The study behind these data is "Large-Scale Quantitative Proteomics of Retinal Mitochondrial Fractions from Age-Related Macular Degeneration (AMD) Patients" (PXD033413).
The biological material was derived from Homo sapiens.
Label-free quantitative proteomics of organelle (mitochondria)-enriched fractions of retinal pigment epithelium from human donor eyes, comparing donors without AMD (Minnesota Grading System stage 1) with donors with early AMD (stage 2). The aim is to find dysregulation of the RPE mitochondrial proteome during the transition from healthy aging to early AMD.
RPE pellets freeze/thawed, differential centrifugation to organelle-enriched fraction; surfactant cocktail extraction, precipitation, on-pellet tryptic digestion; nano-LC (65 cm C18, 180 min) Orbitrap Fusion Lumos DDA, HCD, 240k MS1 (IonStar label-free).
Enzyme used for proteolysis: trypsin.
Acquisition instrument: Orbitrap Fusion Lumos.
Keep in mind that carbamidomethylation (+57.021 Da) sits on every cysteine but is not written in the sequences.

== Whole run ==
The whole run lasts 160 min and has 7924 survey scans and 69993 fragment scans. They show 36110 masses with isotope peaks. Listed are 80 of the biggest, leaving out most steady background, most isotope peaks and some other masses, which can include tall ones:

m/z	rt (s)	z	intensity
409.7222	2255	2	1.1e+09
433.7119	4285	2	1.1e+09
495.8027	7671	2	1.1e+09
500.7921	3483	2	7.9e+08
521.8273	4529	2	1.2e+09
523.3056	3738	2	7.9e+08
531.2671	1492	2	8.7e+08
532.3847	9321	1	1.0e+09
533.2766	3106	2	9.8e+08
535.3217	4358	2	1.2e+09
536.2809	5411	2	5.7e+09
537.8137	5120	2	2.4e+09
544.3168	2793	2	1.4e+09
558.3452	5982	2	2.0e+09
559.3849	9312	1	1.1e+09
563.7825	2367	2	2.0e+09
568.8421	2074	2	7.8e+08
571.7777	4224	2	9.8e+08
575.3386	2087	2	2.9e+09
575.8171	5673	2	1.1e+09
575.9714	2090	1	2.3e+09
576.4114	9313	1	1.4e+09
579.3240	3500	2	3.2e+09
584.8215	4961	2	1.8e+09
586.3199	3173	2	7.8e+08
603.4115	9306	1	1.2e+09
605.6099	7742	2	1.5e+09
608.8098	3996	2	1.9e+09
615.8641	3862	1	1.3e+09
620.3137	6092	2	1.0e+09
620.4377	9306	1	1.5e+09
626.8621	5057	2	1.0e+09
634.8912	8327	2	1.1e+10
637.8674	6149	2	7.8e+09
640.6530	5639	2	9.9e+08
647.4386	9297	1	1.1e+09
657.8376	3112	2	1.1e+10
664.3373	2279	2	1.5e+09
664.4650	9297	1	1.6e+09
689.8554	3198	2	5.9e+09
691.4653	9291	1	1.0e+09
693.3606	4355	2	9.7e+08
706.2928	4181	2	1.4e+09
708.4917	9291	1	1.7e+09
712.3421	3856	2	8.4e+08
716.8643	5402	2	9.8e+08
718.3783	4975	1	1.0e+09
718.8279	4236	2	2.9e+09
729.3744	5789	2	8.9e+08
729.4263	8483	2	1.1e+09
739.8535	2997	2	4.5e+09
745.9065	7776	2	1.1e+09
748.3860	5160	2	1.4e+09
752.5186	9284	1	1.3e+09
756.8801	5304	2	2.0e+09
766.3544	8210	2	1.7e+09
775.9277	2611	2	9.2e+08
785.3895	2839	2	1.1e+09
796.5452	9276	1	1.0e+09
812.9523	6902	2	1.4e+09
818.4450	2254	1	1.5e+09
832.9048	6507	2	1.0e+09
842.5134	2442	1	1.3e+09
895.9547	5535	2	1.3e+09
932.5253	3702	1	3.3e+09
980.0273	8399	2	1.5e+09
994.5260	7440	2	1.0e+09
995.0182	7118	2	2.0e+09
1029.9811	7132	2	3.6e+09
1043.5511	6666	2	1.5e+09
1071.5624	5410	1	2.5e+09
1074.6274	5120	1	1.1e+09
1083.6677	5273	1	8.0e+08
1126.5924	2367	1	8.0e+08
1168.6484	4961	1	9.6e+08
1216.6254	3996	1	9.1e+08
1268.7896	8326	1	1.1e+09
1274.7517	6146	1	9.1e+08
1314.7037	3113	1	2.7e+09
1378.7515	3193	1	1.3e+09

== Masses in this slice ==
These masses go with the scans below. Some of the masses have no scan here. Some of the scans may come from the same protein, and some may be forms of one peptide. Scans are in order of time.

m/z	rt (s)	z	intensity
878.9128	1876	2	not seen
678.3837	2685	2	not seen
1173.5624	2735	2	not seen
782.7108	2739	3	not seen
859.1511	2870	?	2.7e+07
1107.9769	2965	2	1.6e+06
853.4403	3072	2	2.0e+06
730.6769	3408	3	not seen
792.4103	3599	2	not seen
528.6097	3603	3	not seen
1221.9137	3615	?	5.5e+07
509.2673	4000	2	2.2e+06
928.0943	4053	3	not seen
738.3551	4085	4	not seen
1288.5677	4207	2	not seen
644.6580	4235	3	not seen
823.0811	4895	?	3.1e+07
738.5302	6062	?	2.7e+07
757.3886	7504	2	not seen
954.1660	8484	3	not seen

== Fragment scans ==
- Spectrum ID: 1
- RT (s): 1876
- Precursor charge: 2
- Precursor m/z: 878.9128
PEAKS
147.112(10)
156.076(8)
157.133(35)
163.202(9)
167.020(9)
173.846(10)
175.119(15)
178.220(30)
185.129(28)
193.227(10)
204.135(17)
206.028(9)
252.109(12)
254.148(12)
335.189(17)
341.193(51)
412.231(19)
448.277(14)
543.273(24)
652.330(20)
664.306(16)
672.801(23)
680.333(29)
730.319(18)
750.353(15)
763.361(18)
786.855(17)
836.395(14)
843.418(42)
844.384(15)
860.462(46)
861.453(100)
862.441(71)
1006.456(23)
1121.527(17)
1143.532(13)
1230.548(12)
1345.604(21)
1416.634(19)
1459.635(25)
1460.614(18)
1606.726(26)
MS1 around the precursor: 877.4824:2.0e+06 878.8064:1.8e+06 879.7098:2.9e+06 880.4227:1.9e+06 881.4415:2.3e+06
Peptide: ALLN[+0.9840]NSHYYHMAHGK
Est. probability: 0.90
Competing matches: ALLNN[+0.9840]SHYYHMAHGK (prob. 0.10)
Too few site-determining ions to place the modification firmly.
Protein: Dihydrolipoyl dehydrogenase, mitochondrial (DLD, P09622)
Fragment ions under the best match:
m/z 147.112: y1
m/z 204.135: y2
m/z 341.193: y3
m/z 412.231: y4
m/z 543.273: y5
m/z 680.333: y6
m/z 1006.456: y8
m/z 1143.532: y9
m/z 1230.548: y10
m/z 672.801: y11++
m/z 1459.635: y12
m/z 730.319: y12++
m/z 786.855: y13++
m/z 185.129: b2
m/z 1345.604: b11
m/z 1416.634: b12
m/z 664.306: b11-H2O++
m/z 157.133: a2

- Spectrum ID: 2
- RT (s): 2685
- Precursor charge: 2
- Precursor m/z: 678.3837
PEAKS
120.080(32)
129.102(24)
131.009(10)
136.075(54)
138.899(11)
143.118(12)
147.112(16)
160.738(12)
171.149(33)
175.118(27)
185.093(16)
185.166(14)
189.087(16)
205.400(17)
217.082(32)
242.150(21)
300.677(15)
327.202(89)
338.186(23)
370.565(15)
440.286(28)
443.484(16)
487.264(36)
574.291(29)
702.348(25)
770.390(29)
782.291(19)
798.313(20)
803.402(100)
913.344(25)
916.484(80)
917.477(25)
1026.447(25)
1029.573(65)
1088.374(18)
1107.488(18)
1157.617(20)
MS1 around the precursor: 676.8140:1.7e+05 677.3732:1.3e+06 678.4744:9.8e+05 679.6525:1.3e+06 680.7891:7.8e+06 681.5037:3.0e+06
Peptide: VVQLITQSPSQR
Est. probability: 0.99
Protein: Ankyrin repeat domain-containing protein 27 (ANKRD27, Q96NW4)
Fragment ions:
m/z 175.118: y1
m/z 487.264: y4
m/z 574.291: y5
m/z 702.348: y6
m/z 803.402: y7
m/z 916.484: y8
m/z 1029.573: y9
m/z 1157.617: y10
m/z 327.202: b3
m/z 440.286: b4
m/z 171.149: a2
m/z 185.093: int SP
m/z 242.150: int QL

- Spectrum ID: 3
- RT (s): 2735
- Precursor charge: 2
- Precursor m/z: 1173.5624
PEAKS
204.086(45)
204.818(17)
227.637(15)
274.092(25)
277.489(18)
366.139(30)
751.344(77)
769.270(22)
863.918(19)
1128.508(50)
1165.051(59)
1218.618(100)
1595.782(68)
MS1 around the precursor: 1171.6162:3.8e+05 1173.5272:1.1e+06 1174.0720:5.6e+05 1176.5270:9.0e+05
Peptide: RNEHVDYVDVGGAYVGPTQNR
Est. probability: 0.60
Competing matches: something else (prob. 0.40)
Protein: Amine oxidase [flavin-containing] A (MAOA, P21397), if the peptide is right
Fragment ions:
m/z 1218.618: y12
m/z 1595.782: y15
m/z 751.344: b6
m/z 1128.508: b9
m/z 1165.051: prec-NH3++

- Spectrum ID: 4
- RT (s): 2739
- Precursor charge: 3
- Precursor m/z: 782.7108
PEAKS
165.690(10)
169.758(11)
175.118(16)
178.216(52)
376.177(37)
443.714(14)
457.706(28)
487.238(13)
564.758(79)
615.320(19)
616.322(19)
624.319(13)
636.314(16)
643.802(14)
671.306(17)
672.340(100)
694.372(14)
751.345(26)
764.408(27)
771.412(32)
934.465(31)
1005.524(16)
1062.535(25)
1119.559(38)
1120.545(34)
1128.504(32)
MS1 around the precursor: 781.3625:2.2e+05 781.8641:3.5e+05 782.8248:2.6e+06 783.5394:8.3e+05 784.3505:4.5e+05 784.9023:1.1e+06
Peptide: RNEHVDYVDVGGAYVGPTQNR
Est. probability: 0.99
Protein: Amine oxidase [flavin-containing] A (MAOA, P21397)
Fragment ions:
m/z 175.118: y1
m/z 615.320: y5
m/z 672.340: y6
m/z 771.412: y7
m/z 934.465: y8
m/z 1005.524: y9
m/z 1062.535: y10
m/z 1119.559: y11
m/z 636.314: b5
m/z 751.345: b6
m/z 376.177: b6++
m/z 457.706: b7++
m/z 1128.504: b9
m/z 564.758: b9++
m/z 671.306: b12++

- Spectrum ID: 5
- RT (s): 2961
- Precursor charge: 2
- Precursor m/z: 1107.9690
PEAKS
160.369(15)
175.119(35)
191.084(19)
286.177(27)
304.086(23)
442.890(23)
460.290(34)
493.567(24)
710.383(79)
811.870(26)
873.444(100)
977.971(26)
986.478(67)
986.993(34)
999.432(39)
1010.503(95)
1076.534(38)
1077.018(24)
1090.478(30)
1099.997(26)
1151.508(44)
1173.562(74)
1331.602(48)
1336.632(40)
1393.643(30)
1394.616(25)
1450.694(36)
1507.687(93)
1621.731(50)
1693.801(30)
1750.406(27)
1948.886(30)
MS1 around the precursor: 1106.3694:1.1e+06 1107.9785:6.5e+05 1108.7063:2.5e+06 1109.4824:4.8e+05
Peptide: SMGSCANGGGYYHYSYSVVR
Est. probability: 0.99
Protein: NADH dehydrogenase [ubiquinone] iron-sulfur protein 7, mitochondrial (NDUFS7, O75251)
Fragment ions:
m/z 175.119: y1
m/z 460.290: y4
m/z 710.383: y6
m/z 873.444: y7
m/z 1010.503: y8
m/z 1173.562: y9
m/z 1336.632: y10
m/z 1393.643: y11
m/z 1450.694: y12
m/z 1507.687: y13
m/z 1621.731: y14
m/z 191.084: a2
m/z 286.177: int SVV

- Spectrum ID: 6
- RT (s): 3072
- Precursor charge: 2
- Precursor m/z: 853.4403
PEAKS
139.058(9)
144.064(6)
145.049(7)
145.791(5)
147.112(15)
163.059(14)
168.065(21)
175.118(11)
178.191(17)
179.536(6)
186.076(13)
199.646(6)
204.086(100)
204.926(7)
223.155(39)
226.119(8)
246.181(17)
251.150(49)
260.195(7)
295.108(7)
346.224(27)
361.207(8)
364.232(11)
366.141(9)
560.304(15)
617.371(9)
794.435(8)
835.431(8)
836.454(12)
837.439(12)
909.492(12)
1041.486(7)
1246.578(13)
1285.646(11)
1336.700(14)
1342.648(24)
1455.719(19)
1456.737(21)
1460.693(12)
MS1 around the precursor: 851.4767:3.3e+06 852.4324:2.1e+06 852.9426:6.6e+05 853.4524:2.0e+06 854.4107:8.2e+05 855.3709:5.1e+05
Peptide: HLLGPQEEGEGVVDVK
Est. probability: 0.90
Protein: Peroxisomal membrane protein PEX14 (PEX14, O75381)
Fragment ions:
m/z 147.112: y1
m/z 246.181: y2
m/z 361.207: y3
m/z 1342.648: y13
m/z 1455.719: y14
m/z 251.150: b2
m/z 364.232: b3
m/z 1460.693: b14
m/z 346.224: b3-H2O
m/z 223.155: a2

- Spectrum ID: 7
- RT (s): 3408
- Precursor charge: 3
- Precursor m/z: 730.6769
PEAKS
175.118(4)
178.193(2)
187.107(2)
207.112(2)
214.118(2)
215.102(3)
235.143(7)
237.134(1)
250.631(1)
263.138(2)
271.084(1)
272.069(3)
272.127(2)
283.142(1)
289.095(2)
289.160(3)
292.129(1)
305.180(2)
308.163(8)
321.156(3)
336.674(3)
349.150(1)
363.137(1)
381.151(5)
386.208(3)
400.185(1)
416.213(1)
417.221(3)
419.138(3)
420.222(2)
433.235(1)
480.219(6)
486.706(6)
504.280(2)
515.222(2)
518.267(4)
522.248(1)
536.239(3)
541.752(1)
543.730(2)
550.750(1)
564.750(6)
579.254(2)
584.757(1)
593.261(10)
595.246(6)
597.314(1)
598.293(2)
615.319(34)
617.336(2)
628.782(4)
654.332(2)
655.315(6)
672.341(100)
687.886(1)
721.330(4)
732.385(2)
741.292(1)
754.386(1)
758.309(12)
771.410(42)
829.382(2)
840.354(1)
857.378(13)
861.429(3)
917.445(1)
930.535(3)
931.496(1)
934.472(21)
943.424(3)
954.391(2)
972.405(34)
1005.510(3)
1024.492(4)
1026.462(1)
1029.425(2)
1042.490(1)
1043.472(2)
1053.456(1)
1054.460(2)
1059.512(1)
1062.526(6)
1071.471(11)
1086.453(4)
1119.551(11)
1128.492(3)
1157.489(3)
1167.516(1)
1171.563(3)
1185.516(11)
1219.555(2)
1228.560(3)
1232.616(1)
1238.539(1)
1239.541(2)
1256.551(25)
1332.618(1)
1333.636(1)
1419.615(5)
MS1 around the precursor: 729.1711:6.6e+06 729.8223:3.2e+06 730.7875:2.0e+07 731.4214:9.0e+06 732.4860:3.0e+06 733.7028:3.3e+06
Relative to scan 4, the neutral mass is about 156.10 Da lighter. Recurring here: that scan's y1, y5, y6, y7, y8, y9, y10 and y11. Shifted by that mass, divided by the ion's charge: scan 4's b5 to 480.219 (b4 here), b6 to 595.246 (b5 here), b9 to 972.405 (b8 here), b9++ to 486.706 (b8++ here), b12++ to 593.261 (b11++ here).
Peptide: NEHVDYVDVGGAYVGPTQNR
Est. probability: 0.99
Protein: Amine oxidase [flavin-containing] A (MAOA, P21397)
Fragment ions:
m/z 175.118: y1
m/z 289.160: y2
m/z 417.221: y3
m/z 518.267: y4
m/z 615.319: y5
m/z 308.163: y5++
m/z 672.341: y6
m/z 336.674: y6++
m/z 771.410: y7
m/z 386.208: y7++
m/z 934.472: y8
m/z 1005.510: y9
m/z 1062.526: y10
m/z 1119.551: y11
m/z 1333.636: y13
m/z 381.151: b3
m/z 480.219: b4
m/z 595.246: b5
m/z 758.309: b6
m/z 857.378: b7
m/z 972.405: b8
m/z 486.706: b8++
m/z 1071.471: b9
m/z 536.239: b9++
m/z 1128.492: b10
m/z 564.750: b10++
m/z 1185.516: b11
m/z 593.261: b11++
m/z 1256.551: b12
m/z 628.782: b12++
m/z 1419.615: b13
m/z 250.631: y4-H2O++
m/z 597.314: y5-H2O
m/z 598.293: y5-NH3
m/z 654.332: y6-H2O
m/z 655.315: y6-NH3
m/z 754.386: y7-NH3
m/z 917.445: y8-NH3
m/z 363.137: b3-H2O
m/z 840.354: b7-NH3
m/z 954.391: b8-H2O
m/z 1053.456: b9-H2O
m/z 1238.539: b12-H2O
m/z 829.382: a7
m/z 1043.472: a9
m/z 1228.560: a12
m/z 187.107: int VD-CO
m/z 214.118: int VGG
m/z 215.102: int VD
m/z 235.143: int YV-CO
m/z 237.134: int HV
m/z 263.138: int YV
m/z 292.129: int GAY
m/z 349.150: int GGAY
m/z 515.222: int HVDY
m/z 1054.460: b9-H2O isotope
Likely co-fragmented peptide: QCFYEDIAQGTK (2+), giving b2 289.095, y3 305.180, y5 504.280, y7 732.385, y8 861.429, y9 1024.492, y10 1171.563

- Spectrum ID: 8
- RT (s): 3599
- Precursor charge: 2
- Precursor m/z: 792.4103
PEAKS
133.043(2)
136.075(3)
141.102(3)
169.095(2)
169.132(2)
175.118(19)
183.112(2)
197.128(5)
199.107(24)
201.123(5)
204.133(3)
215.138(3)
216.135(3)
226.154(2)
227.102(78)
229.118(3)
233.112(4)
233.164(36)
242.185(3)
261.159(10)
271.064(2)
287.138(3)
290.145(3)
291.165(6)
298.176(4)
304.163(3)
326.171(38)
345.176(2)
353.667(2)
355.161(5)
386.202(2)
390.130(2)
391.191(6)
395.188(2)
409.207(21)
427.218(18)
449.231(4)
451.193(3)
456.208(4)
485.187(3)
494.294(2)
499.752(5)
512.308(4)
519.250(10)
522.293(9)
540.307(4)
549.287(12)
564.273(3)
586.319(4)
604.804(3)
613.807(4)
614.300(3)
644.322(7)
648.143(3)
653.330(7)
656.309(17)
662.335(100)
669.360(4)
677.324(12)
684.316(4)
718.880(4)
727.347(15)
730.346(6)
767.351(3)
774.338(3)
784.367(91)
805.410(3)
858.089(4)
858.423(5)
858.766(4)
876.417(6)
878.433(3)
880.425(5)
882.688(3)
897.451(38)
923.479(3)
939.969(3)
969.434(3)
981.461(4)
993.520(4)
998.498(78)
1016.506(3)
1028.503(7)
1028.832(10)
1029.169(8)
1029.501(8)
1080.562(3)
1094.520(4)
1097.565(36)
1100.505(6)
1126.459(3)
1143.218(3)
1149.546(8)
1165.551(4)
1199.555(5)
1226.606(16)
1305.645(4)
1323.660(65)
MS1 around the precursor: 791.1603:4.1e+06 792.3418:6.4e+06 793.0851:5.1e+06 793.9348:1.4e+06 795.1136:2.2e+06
Peptide: FLPEVTIGAHQTDR
Est. probability: 0.99
Protein: NADH dehydrogenase [ubiquinone] 1 alpha subcomplex subunit 10, mitochondrial (NDUFA10, O95299)
Fragment ions:
m/z 175.118: y1
m/z 290.145: y2
m/z 391.191: y3
m/z 519.250: y4
m/z 656.309: y5
m/z 727.347: y6
m/z 784.367: y7
m/z 897.451: y8
m/z 449.231: y8++
m/z 998.498: y9
m/z 499.752: y9++
m/z 1097.565: y10
m/z 549.287: y10++
m/z 1226.606: y11
m/z 613.807: y11++
m/z 1323.660: y12
m/z 662.335: y12++
m/z 718.880: y13++
m/z 261.159: b2
m/z 586.319: b5
m/z 880.425: y8-NH3
m/z 604.804: y11-H2O++
m/z 1305.645: y12-H2O
m/z 653.330: y12-H2O++
m/z 669.360: b6-H2O
m/z 233.164: a2
m/z 183.112: int VT-H2O
m/z 197.128: int TI-H2O
m/z 199.107: int PE-CO
m/z 201.123: int VT
m/z 215.138: int TI
m/z 227.102: int PE
m/z 229.118: int EV
m/z 326.171: int PEV
m/z 427.218: int PEVT

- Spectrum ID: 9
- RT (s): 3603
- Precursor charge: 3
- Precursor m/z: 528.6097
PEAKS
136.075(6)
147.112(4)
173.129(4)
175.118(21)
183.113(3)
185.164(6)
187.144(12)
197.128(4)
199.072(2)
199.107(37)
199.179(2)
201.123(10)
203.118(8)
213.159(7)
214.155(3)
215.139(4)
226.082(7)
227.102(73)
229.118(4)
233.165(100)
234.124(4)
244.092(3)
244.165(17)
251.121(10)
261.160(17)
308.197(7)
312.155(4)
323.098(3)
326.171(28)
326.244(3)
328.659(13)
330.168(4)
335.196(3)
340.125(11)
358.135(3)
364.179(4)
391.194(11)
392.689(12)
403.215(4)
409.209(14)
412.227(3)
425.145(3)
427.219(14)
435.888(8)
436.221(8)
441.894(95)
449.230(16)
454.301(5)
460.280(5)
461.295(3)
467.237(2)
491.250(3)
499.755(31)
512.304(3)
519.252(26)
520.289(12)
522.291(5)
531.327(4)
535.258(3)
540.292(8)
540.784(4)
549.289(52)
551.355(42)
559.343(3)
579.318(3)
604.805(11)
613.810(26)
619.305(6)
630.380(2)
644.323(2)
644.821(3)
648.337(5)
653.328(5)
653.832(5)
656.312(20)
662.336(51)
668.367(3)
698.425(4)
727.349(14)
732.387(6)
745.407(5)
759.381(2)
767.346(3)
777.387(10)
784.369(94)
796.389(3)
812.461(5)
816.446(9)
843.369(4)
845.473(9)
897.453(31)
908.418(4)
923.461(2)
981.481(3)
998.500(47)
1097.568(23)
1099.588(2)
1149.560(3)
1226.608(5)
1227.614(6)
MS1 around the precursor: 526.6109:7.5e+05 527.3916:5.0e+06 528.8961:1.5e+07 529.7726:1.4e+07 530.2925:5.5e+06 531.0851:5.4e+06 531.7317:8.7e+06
Same neutral mass as scan 8, at another charge and at about the same time. Shared peaks include that scan's y8++, y9, y9++, y10, y10++, y11, y11++ and y12++.
Peptide: FLPEVTIGAHQTDR
Est. probability: 0.99
Protein: NADH dehydrogenase [ubiquinone] 1 alpha subcomplex subunit 10, mitochondrial (NDUFA10, O95299)
Fragment ions:
m/z 175.118: y1
m/z 391.194: y3
m/z 519.252: y4
m/z 656.312: y5
m/z 328.659: y5++
m/z 727.349: y6
m/z 364.179: y6++
m/z 784.369: y7
m/z 392.689: y7++
m/z 897.453: y8
m/z 449.230: y8++
m/z 998.500: y9
m/z 499.755: y9++
m/z 1097.568: y10
m/z 549.289: y10++
m/z 1226.608: y11
m/z 613.810: y11++
m/z 662.336: y12++
m/z 441.894: y12+++
m/z 261.160: b2
m/z 767.346: y7-NH3
m/z 981.481: y9-NH3
m/z 604.805: y11-H2O++
m/z 653.328: y12-H2O++
m/z 233.165: a2
m/z 173.129: int VT-CO
m/z 183.113: int VT-H2O
m/z 187.144: int TI-CO
m/z 197.128: int TI-H2O
m/z 199.107: int PE-CO
m/z 201.123: int VT
m/z 215.139: int TI
m/z 227.102: int PE
m/z 229.118: int EV
m/z 312.155: int EVT-H2O
m/z 326.171: int PEV
m/z 330.168: int EVT
m/z 427.219: int PEVT
m/z 653.832: y12-H2O++ isotope
m/z 1227.614: y11 isotope

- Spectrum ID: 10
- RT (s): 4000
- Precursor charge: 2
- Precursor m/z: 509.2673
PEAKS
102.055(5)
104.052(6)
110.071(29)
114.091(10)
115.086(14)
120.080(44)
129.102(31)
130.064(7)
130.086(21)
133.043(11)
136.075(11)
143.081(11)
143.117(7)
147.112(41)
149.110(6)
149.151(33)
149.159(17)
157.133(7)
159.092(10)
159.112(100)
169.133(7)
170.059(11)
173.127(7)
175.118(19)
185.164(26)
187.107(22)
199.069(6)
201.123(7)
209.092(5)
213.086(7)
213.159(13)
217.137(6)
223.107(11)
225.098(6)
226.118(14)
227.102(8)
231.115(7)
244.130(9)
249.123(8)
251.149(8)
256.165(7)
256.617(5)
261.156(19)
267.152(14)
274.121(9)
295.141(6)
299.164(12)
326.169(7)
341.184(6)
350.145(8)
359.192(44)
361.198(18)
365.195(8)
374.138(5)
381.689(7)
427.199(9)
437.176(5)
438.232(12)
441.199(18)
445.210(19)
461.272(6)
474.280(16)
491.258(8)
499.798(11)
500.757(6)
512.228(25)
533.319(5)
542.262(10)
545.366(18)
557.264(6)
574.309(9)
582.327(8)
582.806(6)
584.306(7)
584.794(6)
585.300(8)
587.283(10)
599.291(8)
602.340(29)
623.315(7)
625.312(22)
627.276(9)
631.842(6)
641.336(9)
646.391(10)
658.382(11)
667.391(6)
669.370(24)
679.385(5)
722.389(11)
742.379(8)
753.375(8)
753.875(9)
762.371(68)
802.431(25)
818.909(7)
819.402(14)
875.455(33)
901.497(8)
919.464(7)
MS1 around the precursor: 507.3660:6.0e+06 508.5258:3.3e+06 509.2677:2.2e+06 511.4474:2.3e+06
Peptide: AALCQLWR
Est. probability: 0.99
Protein: Uncharacterized aarF domain-containing protein kinase 5 (ADCK5, Q3MIX3)
Fragment ions:
m/z 175.118: y1
m/z 361.198: y2
m/z 474.280: y3
m/z 602.340: y4
m/z 762.371: y5
m/z 381.689: y5++
m/z 875.455: y6
m/z 438.232: y6++
m/z 143.081: b2
m/z 256.165: b3
m/z 115.086: a2
m/z 500.757: prec-NH3++
m/z 133.043: imm(C(cam))
m/z 159.092: imm(W)

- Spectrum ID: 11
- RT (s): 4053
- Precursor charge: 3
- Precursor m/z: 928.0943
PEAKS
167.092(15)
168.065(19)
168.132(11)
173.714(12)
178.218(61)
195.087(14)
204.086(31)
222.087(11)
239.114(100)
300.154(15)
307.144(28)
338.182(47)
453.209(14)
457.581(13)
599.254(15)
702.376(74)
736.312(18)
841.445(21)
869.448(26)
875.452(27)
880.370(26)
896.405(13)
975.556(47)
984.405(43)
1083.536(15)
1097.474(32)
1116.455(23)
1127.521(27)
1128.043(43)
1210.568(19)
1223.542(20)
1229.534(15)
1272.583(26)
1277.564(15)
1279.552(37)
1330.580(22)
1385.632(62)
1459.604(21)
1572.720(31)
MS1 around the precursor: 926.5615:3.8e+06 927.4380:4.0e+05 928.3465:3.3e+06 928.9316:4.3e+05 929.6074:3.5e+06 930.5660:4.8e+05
Peptide: THVDQSSDNIIIETLNHEHYECK
Est. probability: 0.99
Protein: Amine oxidase [flavin-containing] A (MAOA, P21397)
Fragment ions:
m/z 307.144: y2
m/z 599.254: y4
m/z 736.312: y5
m/z 1116.455: y8
m/z 1229.534: y9
m/z 1330.580: y10
m/z 1459.604: y11
m/z 1572.720: y12
m/z 1272.583: y21++
m/z 239.114: b2
m/z 338.182: b3
m/z 453.209: b4
m/z 984.405: b9
m/z 1097.474: b10
m/z 1210.568: b11

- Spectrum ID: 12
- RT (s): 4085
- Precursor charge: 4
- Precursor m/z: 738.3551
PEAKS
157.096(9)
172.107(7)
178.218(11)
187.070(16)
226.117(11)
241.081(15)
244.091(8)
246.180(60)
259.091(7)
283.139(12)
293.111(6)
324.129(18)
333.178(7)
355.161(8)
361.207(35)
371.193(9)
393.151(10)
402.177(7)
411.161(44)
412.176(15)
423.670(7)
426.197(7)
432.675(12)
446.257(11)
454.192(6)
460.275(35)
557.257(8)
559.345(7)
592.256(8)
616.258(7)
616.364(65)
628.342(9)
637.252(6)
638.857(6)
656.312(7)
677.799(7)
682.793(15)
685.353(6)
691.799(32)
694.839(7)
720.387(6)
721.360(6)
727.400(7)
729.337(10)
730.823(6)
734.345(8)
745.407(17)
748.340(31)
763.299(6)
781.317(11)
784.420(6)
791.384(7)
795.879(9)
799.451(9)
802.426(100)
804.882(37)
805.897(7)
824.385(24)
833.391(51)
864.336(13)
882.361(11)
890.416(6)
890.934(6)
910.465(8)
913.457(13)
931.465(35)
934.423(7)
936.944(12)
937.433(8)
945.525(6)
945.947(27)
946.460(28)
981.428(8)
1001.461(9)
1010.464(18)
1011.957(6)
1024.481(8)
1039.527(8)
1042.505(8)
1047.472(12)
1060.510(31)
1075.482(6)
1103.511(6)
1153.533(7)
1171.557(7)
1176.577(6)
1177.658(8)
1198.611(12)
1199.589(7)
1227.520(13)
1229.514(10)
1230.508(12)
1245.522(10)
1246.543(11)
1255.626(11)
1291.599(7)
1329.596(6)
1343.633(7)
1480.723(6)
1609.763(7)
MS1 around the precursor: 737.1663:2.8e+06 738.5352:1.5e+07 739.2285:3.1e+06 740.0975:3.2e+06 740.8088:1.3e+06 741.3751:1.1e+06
Peptide: EGHSPEGSTVTYHLLGPQEEGEGVVDVK
Est. probability: 0.98
Protein: Peroxisomal membrane protein PEX14 (PEX14, O75381)
Fragment ions:
m/z 246.180: y2
m/z 361.207: y3
m/z 460.275: y4
m/z 559.345: y5
m/z 616.364: y6
m/z 745.407: y7
m/z 802.426: y8
m/z 931.465: y9
m/z 1060.510: y10
m/z 187.070: b2
m/z 324.129: b3
m/z 411.161: b4
m/z 637.252: b6
m/z 882.361: b9
m/z 981.428: b10
m/z 1245.522: b12
m/z 691.799: b13++
m/z 748.340: b14++
m/z 804.882: b15++
m/z 833.391: b16++
m/z 945.947: b18++
m/z 1010.464: b19++
m/z 1103.511: b21++
m/z 727.400: y7-H2O
m/z 784.420: y8-H2O
m/z 913.457: y9-H2O
m/z 1042.505: y10-H2O
m/z 393.151: b4-H2O
m/z 763.299: b8-H2O
m/z 864.336: b9-H2O
m/z 432.675: b9-H2O++
m/z 1227.520: b12-H2O
m/z 682.793: b13-H2O++
m/z 795.879: b15-H2O++
m/z 824.385: b16-H2O++
m/z 936.944: b18-H2O++
m/z 937.433: b18-NH3++
m/z 1001.461: b19-H2O++
m/z 157.096: int GV
m/z 226.117: int PQ
m/z 241.081: int EE-H2O
m/z 244.091: int GEG
m/z 259.091: int EE
m/z 283.139: int GPQ
m/z 355.161: int PQE
m/z 371.193: int GVVD
m/z 402.177: int TYH

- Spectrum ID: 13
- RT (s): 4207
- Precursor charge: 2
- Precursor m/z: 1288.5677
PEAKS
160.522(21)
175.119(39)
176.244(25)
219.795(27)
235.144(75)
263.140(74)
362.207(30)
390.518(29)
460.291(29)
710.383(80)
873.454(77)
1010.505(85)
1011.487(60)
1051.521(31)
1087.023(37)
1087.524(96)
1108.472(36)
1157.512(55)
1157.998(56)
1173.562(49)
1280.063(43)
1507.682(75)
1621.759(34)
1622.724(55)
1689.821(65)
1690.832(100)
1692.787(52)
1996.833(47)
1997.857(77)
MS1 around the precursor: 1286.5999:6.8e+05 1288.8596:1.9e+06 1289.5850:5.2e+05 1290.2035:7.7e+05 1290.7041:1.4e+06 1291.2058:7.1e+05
Relative to scan 5, the neutral mass is about 361.20 Da heavier. Shared peaks include that scan's y1, y4, y6, y7, y8, y9, y13 and y14.
Peptide: YVVSMGSCANGGGYYHYSYSVVR
Est. probability: 0.99
Protein: NADH dehydrogenase [ubiquinone] iron-sulfur protein 7, mitochondrial (NDUFS7, O75251)
Fragment ions:
m/z 175.119: y1
m/z 460.291: y4
m/z 710.383: y6
m/z 873.454: y7
m/z 1010.505: y8
m/z 1173.562: y9
m/z 1507.682: y13
m/z 1621.759: y14
m/z 1692.787: y15
m/z 1996.833: y18
m/z 1157.512: y21++
m/z 263.140: b2
m/z 362.207: b3
m/z 1108.472: b11-H2O
m/z 235.144: a2
m/z 1280.063: prec-NH3++

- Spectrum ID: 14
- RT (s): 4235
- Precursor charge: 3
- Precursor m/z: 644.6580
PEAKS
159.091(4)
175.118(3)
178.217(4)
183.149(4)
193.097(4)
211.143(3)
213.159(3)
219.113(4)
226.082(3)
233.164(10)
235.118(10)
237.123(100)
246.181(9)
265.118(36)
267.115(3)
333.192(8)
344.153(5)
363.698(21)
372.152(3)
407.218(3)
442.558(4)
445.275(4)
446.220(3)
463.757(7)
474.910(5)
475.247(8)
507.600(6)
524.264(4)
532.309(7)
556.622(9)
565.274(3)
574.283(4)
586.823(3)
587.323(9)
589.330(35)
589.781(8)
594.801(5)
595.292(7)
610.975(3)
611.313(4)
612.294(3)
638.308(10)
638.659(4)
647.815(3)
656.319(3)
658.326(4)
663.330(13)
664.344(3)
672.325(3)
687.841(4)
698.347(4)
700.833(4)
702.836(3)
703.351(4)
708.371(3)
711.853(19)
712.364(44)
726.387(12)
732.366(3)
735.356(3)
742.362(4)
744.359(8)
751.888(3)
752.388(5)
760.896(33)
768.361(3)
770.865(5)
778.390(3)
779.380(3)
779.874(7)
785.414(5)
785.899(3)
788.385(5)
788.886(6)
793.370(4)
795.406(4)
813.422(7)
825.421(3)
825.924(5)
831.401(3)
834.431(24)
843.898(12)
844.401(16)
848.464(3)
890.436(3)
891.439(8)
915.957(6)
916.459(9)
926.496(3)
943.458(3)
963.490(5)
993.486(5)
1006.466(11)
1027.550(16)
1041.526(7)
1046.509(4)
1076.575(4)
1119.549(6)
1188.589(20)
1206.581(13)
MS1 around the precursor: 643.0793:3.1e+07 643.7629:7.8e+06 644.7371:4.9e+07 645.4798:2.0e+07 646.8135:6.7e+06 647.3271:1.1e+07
Peptide: unassigned

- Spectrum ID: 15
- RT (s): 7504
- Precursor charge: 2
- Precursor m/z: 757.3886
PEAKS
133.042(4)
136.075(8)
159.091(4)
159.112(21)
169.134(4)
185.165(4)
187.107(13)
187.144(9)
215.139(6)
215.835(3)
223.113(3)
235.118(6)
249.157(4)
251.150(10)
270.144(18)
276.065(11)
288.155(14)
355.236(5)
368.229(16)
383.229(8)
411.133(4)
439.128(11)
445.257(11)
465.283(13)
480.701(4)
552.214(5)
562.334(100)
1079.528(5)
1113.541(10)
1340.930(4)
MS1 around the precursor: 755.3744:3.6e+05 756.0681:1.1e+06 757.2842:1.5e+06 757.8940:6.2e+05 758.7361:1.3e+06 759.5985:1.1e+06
Peptide: SVTICDYLPPHLV
Est. probability: 0.99
Protein: NADH dehydrogenase [ubiquinone] 1 alpha subcomplex subunit 10, mitochondrial (NDUFA10, O95299)
Fragment ions:
m/z 368.229: y3
m/z 465.283: y4
m/z 562.334: y5
m/z 1113.541: y9
m/z 187.107: b2
m/z 288.155: b3
m/z 270.144: b3-H2O
m/z 383.229: b4-H2O
m/z 159.112: a2
m/z 187.144: int TI-CO
m/z 215.139: int TI
m/z 235.118: int PH
m/z 251.150: int HL
m/z 276.065: int CD
m/z 439.128: int CDY
m/z 445.257: int LPPH
m/z 552.214: int ICDY
m/z 133.042: imm(C(cam))
m/z 136.075: imm(Y)

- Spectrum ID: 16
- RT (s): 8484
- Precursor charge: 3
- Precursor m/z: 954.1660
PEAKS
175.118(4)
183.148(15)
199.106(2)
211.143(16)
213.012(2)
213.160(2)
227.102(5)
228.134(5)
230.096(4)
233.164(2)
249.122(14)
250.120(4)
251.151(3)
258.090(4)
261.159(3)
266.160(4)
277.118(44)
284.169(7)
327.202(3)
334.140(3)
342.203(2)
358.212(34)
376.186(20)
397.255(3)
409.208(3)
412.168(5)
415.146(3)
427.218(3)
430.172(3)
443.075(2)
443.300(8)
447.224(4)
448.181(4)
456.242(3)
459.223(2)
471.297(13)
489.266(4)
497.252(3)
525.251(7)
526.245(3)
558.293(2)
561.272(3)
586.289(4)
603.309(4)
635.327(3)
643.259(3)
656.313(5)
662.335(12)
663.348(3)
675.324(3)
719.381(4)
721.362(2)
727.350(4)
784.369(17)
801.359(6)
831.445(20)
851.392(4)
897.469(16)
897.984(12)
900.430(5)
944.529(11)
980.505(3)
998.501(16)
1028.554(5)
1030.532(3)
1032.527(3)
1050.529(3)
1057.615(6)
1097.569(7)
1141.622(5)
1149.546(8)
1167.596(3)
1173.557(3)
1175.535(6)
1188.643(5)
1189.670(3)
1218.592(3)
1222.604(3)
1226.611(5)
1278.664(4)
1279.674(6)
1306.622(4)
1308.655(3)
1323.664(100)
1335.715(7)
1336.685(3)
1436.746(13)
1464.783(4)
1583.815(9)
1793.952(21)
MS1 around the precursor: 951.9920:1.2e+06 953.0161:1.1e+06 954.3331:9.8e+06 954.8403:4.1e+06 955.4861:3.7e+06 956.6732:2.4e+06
Against scan 9, the neutral mass is about 1276.67 Da heavier. Recurring here: scan 9's y1, y5, y6, y7, y9, y10, y11 and y12++.
Peptide: FEVLNYTSIPIFLPEVTIGAHQTDR
Est. probability: 0.99
Protein: NADH dehydrogenase [ubiquinone] 1 alpha subcomplex subunit 10, mitochondrial (NDUFA10, O95299)
Fragment ions:
m/z 175.118: y1
m/z 656.313: y5
m/z 727.350: y6
m/z 784.369: y7
m/z 998.501: y9
m/z 1097.569: y10
m/z 1226.611: y11
m/z 1323.664: y12
m/z 662.335: y12++
m/z 1436.746: y13
m/z 1583.815: y14
m/z 1793.952: y16
m/z 277.118: b2
m/z 376.186: b3
m/z 489.266: b4
m/z 603.309: b5
m/z 586.289: b5-NH3
m/z 249.122: a2
m/z 183.148: int IP-CO
m/z 199.106: int PE-CO
m/z 211.143: int IP
m/z 213.160: int VL
m/z 227.102: int PE
m/z 228.134: int LN
m/z 233.164: int IF-CO
m/z 261.159: int IF
m/z 327.202: int VLN
m/z 342.203: int EVL
m/z 358.212: int PIF
m/z 427.218: int PEVT
m/z 456.242: int EVLN
m/z 471.297: int IPIF
Likely co-fragmented peptide: LAMQEFMILPVGAANFR (2+), giving y6 635.327, y8 831.445, y9 944.529, y10 1057.615, y12 1335.715

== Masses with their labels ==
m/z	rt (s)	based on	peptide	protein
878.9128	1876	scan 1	ALLN[+0.9840]NSHYYHMAHGK (site uncertain)	DLD
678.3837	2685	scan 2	VVQLITQSPSQR	ANKRD27
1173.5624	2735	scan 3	RNEHVDYVDVGGAYVGPTQNR (uncertain)	MAOA, if the peptide is right
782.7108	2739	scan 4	RNEHVDYVDVGGAYVGPTQNR	MAOA
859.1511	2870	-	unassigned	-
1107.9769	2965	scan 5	SMGSCANGGGYYHYSYSVVR	NDUFS7
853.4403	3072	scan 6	HLLGPQEEGEGVVDVK	PEX14
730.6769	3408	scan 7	NEHVDYVDVGGAYVGPTQNR	MAOA
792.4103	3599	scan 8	FLPEVTIGAHQTDR	NDUFA10
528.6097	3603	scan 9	FLPEVTIGAHQTDR	NDUFA10
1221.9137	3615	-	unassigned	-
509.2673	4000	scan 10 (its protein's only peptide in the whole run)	AALCQLWR	ADCK5 (rests on one peptide)
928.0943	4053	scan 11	THVDQSSDNIIIETLNHEHYECK	MAOA
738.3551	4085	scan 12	EGHSPEGSTVTYHLLGPQEEGEGVVDVK	PEX14
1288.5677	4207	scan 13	YVVSMGSCANGGGYYHYSYSVVR	NDUFS7
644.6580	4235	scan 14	unassigned	-
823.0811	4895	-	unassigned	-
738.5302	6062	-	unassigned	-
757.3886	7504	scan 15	SVTICDYLPPHLV	NDUFA10
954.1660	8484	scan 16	FEVLNYTSIPIFLPEVTIGAHQTDR	NDUFA10

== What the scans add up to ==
- Scans 4, 7 and 11: 3 peptides of Amine oxidase [flavin-containing] A (MAOA, P21397). These scans cover residues 56-76 and 245-267 of its 527 residues. Scan 3 may belong here too.
- Scans 5 and 13: 2 peptides of NADH dehydrogenase [ubiquinone] iron-sulfur protein 7, mitochondrial (NDUFS7, O75251). These scans cover residues 146-168 of its 213 residues.
- Scans 6 and 12: 2 peptides of Peroxisomal membrane protein PEX14 (PEX14, O75381). These scans cover residues 279-306 of its 377 residues.
- Scans 8, 9, 15 and 16: 3 peptides of NADH dehydrogenase [ubiquinone] 1 alpha subcomplex subunit 10, mitochondrial (NDUFA10, O95299). These scans cover residues 192-204 and 302-326 of its 355 residues.